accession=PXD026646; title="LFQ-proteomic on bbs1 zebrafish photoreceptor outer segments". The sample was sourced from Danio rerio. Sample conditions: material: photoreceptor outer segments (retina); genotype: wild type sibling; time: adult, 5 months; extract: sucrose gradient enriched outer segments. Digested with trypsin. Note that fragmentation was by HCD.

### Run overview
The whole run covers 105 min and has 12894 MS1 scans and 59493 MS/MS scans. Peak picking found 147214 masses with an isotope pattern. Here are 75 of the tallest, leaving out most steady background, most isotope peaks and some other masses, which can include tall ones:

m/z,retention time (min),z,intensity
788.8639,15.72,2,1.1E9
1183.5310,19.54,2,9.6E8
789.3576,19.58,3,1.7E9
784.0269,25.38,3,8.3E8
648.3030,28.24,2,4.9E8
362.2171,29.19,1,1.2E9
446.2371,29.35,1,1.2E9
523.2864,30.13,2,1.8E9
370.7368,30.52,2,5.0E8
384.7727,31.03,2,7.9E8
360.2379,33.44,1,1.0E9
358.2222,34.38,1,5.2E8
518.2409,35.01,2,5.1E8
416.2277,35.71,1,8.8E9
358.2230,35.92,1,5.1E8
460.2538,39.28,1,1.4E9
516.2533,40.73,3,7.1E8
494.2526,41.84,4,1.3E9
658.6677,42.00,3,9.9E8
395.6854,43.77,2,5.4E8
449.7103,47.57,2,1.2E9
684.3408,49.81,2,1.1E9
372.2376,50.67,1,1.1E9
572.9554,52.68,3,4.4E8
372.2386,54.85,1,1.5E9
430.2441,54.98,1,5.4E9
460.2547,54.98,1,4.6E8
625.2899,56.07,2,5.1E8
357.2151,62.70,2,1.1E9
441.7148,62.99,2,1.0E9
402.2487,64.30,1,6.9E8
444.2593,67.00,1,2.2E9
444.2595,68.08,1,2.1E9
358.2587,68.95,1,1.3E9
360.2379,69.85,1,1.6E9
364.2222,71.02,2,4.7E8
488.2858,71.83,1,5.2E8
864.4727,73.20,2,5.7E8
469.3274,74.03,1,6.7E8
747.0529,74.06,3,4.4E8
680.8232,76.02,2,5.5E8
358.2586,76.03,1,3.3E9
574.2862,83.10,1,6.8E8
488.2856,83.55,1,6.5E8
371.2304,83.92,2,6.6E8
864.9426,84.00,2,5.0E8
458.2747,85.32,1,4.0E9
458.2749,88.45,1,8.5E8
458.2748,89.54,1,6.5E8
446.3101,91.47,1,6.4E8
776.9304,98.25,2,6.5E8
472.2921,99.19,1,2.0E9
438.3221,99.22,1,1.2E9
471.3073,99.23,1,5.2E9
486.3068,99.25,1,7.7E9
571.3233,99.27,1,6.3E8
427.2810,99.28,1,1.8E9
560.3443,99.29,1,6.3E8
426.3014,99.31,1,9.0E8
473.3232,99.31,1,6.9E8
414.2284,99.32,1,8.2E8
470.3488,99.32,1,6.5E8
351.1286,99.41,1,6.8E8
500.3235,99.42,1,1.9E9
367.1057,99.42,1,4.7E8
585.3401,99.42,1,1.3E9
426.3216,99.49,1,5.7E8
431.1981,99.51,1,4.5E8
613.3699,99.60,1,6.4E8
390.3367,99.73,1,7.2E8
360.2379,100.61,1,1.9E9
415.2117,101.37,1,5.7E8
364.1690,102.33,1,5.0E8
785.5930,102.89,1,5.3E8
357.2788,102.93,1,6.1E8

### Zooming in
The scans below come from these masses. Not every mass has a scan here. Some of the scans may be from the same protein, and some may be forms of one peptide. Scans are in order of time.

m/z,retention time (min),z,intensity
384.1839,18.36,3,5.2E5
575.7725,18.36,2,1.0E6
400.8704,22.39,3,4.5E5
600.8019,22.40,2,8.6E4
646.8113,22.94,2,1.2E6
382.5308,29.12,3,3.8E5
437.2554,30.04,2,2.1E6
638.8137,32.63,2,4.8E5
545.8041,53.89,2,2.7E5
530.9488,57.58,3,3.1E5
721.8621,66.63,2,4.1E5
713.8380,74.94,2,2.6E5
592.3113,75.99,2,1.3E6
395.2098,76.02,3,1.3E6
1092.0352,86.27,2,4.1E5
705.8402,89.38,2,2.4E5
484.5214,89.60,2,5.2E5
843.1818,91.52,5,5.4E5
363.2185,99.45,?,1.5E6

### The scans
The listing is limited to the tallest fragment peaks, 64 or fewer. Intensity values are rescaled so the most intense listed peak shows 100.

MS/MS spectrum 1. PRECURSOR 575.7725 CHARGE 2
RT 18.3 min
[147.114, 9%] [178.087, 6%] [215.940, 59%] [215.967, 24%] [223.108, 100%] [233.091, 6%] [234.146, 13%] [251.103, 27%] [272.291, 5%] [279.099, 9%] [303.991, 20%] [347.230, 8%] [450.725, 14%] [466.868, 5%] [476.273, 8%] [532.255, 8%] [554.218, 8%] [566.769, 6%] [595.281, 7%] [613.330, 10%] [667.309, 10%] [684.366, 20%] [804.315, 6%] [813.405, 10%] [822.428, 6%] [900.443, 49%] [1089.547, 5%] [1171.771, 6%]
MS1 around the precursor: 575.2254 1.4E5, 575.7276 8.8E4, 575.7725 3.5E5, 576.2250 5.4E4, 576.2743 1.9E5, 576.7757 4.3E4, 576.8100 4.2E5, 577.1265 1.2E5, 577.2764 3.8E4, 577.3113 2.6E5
Putative IDs: {"SYSEAHEISK": 0.99}
Matched peaks: 147.114 y1, 223.108 a2, 233.091 b2-H2O, 234.146 y2, 251.103 b2, 347.230 y3, 450.725 y8²⁺, 476.273 y4, 532.255 y9²⁺, 566.769 parent-H2O²⁺, 613.330 y5, 684.366 y6, 804.315 b7, 813.405 y7, 900.443 y8

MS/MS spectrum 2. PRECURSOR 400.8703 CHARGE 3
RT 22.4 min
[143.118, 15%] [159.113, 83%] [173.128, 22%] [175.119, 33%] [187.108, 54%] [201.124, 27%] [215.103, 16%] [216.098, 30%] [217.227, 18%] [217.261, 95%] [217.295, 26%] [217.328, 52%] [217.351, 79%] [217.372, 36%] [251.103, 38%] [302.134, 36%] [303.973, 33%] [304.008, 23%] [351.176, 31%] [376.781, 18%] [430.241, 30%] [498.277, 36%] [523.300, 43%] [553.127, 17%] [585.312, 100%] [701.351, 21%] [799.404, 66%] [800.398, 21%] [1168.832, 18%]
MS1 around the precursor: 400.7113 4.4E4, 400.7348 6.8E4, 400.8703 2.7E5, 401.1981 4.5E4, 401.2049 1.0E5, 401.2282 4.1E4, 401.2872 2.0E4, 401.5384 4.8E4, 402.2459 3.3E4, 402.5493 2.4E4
Putative IDs: {"SQSVDVSSVHR": 0.99}
Matched peaks: 175.119 y1, 216.098 b2, 302.134 int. SVD, 498.277 y4, 585.312 y5, 799.404 y7

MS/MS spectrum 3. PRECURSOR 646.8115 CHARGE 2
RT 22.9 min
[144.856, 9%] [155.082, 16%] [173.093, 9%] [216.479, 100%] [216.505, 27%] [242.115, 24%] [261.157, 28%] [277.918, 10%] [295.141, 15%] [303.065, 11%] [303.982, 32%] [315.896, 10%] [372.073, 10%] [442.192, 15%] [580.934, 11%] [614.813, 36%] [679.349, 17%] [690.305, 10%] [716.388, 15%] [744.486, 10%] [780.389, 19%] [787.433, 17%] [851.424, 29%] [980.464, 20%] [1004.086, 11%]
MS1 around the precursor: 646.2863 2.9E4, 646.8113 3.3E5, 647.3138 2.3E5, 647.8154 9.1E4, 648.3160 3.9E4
Putative IDs: {"PGSAEATTM(ox)GIGGK": 0.99}
Matched peaks: 155.082 b2, 242.115 b3, 261.157 y3, 295.141 b4-H2O, 442.192 b5, 614.813 parent-CH4SO²⁺, 679.349 y7, 780.389 y8, 787.433 y9-CH4SO, 851.424 y9, 980.464 y10

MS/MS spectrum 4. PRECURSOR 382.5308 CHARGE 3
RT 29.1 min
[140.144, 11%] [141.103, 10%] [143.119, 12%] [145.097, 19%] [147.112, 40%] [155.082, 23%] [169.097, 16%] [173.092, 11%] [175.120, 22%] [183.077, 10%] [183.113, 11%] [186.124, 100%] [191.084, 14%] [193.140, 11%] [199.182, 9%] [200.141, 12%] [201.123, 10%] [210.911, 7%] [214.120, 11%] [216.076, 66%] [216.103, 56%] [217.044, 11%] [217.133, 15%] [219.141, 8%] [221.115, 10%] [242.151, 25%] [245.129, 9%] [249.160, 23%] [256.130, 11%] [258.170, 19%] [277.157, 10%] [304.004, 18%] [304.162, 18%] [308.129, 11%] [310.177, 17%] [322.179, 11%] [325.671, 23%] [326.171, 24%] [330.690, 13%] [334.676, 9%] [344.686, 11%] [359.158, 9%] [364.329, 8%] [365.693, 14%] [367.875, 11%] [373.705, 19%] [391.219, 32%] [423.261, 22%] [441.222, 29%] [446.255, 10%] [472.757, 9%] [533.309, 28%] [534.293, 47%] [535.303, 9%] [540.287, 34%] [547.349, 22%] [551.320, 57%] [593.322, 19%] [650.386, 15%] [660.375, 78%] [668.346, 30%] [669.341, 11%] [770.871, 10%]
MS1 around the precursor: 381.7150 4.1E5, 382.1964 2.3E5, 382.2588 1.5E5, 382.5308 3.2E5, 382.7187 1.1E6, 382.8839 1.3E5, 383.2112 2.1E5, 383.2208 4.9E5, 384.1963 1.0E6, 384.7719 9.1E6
Putative IDs: {"EAYLQVHER at M+1": 0.99}
Matched peaks: 173.092 a2, 175.120 y1, 183.077 b2-H2O, 221.115 y3²⁺, 304.162 y2, 325.671 y5-H2O²⁺, 326.171 y5-NH3²⁺, 334.676 y5²⁺, 391.219 y6²⁺, 441.222 y3, 472.757 y7²⁺, 540.287 y4, 668.346 y5

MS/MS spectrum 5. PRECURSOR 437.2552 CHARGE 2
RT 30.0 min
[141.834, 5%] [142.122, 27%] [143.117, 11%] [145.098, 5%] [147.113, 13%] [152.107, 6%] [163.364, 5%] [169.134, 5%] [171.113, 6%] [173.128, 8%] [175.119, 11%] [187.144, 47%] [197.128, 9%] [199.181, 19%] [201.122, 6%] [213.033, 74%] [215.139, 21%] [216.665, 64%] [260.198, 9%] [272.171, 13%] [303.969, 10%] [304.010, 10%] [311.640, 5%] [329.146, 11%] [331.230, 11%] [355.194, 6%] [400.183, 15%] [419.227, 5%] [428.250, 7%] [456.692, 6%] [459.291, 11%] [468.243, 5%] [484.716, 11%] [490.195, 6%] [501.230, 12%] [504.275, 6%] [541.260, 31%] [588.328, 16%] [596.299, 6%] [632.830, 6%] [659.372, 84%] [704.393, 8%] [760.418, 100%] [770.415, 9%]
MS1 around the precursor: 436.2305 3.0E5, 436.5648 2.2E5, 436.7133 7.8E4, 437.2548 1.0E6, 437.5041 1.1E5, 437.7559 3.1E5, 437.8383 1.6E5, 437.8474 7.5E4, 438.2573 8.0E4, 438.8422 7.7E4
Putative IDs: {"ITAEQALK": 0.95}
Matched peaks: 147.113 y1, 187.144 a2, 197.128 b2-H2O, 215.139 b2, 260.198 y2, 329.146 int. AEQ, 331.230 y3, 400.183 int. AEQA, 428.250 parent-H2O²⁺, 459.291 y4, 588.328 y5, 596.299 b6-H2O, 659.372 y6, 760.418 y7

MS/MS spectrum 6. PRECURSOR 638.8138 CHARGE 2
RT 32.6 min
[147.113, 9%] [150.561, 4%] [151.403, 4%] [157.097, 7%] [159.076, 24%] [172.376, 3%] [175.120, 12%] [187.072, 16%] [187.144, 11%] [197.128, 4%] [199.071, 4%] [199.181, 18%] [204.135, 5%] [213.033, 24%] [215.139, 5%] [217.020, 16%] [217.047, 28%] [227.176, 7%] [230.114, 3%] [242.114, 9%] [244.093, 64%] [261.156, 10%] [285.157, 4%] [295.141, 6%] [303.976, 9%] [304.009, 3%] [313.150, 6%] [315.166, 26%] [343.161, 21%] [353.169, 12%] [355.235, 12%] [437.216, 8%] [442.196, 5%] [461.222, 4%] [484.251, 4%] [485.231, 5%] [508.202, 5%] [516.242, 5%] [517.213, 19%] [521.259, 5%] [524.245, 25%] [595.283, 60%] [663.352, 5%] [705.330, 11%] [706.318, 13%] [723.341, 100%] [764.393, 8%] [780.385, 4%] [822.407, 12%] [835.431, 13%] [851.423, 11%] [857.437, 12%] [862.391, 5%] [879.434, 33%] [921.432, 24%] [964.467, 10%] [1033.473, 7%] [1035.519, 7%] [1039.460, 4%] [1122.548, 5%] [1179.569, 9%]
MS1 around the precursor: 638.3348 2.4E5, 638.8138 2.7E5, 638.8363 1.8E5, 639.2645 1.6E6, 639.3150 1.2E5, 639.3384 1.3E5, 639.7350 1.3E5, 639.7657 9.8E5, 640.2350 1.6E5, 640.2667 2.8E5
Against scan 3, the neutral mass is about 16.00 Da lighter. The peaks in common include that scan's b3, b5 and y3. Shifted by that mass: scan 3's y7 to 663.352, y8 to 764.393, y9 to 835.431, y10 to 964.467.
Putative IDs: {"PGSAEATTMGIGGK": 0.90}
Matched peaks: 147.113 y1, 204.135 y2, 242.114 b3, 261.156 y3, 285.157 a4, 295.141 b4-H2O, 313.150 b4, 442.196 b5, 663.352 y7, 764.393 y8, 835.431 y9, 964.467 y10, 1035.519 y11, 1122.548 y12, 1179.569 y13

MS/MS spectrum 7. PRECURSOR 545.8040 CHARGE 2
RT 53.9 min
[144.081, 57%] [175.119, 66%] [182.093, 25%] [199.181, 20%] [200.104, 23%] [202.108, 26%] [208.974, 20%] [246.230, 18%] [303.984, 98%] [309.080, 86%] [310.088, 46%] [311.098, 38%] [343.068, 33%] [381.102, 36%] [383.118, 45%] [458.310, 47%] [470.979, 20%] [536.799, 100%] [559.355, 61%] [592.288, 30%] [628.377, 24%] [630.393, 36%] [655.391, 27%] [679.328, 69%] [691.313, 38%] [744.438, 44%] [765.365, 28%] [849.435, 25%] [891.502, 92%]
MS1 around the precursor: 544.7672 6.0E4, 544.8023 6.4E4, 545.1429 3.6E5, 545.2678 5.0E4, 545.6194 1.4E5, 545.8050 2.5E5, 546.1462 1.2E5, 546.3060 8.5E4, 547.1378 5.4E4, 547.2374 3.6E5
Putative IDs: {"QAFNATAVIR": 0.99}
Matched peaks: 175.119 y1, 182.093 b2-H2O, 200.104 b2, 458.310 y4, 536.799 parent-H2O²⁺, 559.355 y5, 630.393 y6, 744.438 y7, 891.502 y8

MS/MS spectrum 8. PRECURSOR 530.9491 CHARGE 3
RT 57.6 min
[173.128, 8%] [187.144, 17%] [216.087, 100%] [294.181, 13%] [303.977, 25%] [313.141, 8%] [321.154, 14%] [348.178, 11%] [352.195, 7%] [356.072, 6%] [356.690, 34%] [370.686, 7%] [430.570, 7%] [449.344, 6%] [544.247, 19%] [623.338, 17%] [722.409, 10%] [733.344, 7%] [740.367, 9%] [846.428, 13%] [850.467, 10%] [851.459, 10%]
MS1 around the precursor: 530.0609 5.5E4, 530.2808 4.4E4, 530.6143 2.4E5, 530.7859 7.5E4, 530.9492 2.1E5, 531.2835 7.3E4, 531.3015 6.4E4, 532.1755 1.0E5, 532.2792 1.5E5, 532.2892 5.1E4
Putative IDs: {"SGDRQPVQVSIEFK at M+1": 0.90}
Matched peaks: 294.181 y2, 321.154 b6²⁺, 370.686 b7²⁺, 544.247 b5, 623.338 y5, 722.409 y6, 740.367 b7, 850.467 y7

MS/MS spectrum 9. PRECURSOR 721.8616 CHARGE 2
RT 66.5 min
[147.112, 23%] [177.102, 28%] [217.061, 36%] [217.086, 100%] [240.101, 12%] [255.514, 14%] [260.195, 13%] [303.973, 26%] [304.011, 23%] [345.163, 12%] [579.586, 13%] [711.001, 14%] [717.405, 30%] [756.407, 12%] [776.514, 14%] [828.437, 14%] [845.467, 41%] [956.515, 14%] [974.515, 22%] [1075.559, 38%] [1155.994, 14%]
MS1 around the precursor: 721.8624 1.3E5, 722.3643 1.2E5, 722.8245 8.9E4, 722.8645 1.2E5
Putative IDs: {"GFYTEQDASALIK": 0.99}
Matched peaks: 147.112 y1, 177.102 a2, 260.195 y2, 717.405 y7, 828.437 y8-NH3, 845.467 y8, 974.515 y9, 1075.559 y10

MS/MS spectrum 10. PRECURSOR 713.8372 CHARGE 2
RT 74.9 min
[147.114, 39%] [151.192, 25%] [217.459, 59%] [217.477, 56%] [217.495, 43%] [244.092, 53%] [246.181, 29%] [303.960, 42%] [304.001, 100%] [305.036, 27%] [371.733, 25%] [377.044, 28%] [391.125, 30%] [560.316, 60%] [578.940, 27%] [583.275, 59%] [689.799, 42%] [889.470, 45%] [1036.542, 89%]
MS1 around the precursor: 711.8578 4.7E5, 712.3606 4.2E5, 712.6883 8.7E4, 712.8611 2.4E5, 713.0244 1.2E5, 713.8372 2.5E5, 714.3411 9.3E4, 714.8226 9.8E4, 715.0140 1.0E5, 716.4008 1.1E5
Putative IDs: {"DAGM(ox)FETVWQVK": 0.99}
Matched peaks: 147.114 y1, 244.092 b3, 246.181 y2, 391.125 b4, 560.316 y4, 889.470 y7, 1036.542 y8

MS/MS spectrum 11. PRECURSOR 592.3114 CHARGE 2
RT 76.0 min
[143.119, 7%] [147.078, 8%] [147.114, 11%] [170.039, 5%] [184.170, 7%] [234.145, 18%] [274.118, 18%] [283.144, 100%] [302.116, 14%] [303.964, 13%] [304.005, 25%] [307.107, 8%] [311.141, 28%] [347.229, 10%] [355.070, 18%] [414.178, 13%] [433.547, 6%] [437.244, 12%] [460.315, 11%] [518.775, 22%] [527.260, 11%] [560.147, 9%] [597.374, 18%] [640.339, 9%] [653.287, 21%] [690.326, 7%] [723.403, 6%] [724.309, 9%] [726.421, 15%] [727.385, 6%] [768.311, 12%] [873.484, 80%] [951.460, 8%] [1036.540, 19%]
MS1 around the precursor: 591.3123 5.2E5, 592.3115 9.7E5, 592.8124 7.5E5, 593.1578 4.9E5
Putative IDs: {"FYFEHLLSK": 0.99}
Matched peaks: 147.114 y1, 234.145 y2, 283.144 a2, 311.141 b2, 347.229 y3, 414.178 int. FEH, 437.244 y7²⁺, 460.315 y4, 518.775 y8²⁺, 527.260 int. FEHL, 597.374 y5, 724.309 b5, 726.421 y6, 873.484 y7, 1036.540 y8

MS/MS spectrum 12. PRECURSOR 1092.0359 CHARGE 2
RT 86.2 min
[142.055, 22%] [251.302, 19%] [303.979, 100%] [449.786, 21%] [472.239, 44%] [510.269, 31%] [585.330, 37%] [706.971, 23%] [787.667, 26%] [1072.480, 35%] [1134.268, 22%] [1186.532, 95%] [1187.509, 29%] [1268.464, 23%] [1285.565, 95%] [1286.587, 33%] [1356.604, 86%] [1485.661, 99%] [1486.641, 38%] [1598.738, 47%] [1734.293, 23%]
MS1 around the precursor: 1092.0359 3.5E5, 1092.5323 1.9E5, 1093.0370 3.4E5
Putative IDs: {"ITEQLIEAVNNGDFEAYTR": 0.90}
Matched peaks: 472.239 b4, 510.269 y4, 585.330 b5, 1072.480 y9, 1186.532 y10, 1285.565 y11, 1356.604 y12, 1485.661 y13, 1598.738 y14

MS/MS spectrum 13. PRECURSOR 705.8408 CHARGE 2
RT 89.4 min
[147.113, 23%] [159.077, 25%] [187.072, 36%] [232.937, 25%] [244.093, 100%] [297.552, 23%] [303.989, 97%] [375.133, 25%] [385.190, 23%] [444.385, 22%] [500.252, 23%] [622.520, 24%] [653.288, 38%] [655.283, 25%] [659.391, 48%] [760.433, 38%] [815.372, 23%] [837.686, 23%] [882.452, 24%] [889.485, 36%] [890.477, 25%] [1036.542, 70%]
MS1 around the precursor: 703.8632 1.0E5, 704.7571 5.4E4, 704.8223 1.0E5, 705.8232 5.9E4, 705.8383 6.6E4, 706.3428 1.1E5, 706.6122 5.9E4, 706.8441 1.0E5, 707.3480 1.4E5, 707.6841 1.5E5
Relative to scan 10, this peptide measures about 15.99 Da lighter. Recurring here: that scan's b3, y1, y7 and y8. Moved by the same mass: that scan's b4 to 375.133.
Putative IDs: {"DAGMFETVWQVK": 0.99}
Matched peaks: 147.113 y1, 159.077 a2, 187.072 b2, 244.093 b3, 375.133 b4, 659.391 y5, 760.433 y6, 889.485 y7, 1036.542 y8

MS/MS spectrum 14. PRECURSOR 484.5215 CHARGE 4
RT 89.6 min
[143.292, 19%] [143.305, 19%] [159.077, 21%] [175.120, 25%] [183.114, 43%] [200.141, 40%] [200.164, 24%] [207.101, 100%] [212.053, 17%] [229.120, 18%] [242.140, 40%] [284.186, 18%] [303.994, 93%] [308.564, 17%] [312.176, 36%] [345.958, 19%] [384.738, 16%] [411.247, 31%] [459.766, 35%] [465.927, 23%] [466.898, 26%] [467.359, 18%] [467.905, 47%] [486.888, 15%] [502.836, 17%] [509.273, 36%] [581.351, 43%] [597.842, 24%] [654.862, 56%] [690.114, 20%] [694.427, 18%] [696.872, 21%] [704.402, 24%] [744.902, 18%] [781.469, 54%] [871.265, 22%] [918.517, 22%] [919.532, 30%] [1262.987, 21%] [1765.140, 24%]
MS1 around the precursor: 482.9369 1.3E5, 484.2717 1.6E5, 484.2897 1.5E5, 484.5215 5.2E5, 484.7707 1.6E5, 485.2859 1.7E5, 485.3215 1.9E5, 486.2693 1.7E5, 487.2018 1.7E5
Putative IDs: {"QVLDAVNYLHSLGIVHR at M+1": 0.99}
Matched peaks: 175.120 y1, 200.141 a2, 312.176 y2, 411.247 y3, 459.766 y8²⁺, 509.273 b5-H2O, 581.351 y5, 597.842 y10²⁺, 654.862 y11²⁺, 694.427 y6, 696.872 b13-H2O²⁺, 704.402 y12²⁺, 781.469 y7, 918.517 y8

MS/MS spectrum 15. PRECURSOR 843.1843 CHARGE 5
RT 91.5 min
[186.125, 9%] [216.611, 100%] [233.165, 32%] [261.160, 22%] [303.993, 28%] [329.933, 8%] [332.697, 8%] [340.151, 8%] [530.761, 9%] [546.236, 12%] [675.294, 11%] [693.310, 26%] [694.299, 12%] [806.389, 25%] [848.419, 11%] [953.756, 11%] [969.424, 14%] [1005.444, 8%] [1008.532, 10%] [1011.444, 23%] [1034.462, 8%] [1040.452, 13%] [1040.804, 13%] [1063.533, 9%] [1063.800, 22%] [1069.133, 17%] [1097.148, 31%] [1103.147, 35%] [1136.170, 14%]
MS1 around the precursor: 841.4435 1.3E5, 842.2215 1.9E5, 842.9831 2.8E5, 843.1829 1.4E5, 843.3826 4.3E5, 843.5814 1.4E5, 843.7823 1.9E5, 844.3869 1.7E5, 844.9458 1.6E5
Putative IDs: no reliable match

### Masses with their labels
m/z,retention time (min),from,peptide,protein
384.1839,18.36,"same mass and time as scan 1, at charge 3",SYSEAHEISK,ywhag1
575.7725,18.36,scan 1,SYSEAHEISK,ywhag1
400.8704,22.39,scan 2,SQSVDVSSVHR,camk1db
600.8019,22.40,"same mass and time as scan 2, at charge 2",SQSVDVSSVHR,camk1db
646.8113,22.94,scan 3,PGSAEATTM(ox)GIGGK,cnrip1a
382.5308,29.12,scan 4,EAYLQVHER at M+1,anxa13l
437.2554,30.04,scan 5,ITAEQALK,camk2g1
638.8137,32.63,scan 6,PGSAEATTMGIGGK,cnrip1a
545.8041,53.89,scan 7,QAFNATAVIR,camk1db
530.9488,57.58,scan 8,SGDRQPVQVSIEFK at M+1,cnrip1a
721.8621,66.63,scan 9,GFYTEQDASALIK,camk1db
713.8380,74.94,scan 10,DAGM(ox)FETVWQVK,cnrip1a
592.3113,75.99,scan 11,FYFEHLLSK,camk2g1
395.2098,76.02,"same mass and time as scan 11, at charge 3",FYFEHLLSK,camk2g1
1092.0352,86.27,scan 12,ITEQLIEAVNNGDFEAYTR,camk2g1
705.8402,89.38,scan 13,DAGMFETVWQVK,cnrip1a
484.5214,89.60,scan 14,QVLDAVNYLHSLGIVHR at M+1,camk1db
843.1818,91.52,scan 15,not assigned,-
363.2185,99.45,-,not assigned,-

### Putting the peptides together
- Scans 2, 7, 9 and 14: 4 peptides of Calcium/calmodulin-dependent protein kinase 1Db (camk1db, B5MF72). These scans cover residues 115-144, 310-319 and 347-357 of its 392 residues.
- Scans 3, 6, 8, 10 and 13: 3 peptides of Cannabinoid receptor-interacting protein 1a (cnrip1a, Q6DBX3). These scans cover residues 54-67 and 97-122 of its 162 residues.
- Scans 5, 11 and 12: 3 peptides of calcium/calmodulin-dependent protein kinase (camk2g1, A0A8M2B2E6). These scans cover residues 261-268, 502-520 and 546-554 of its 627 residues.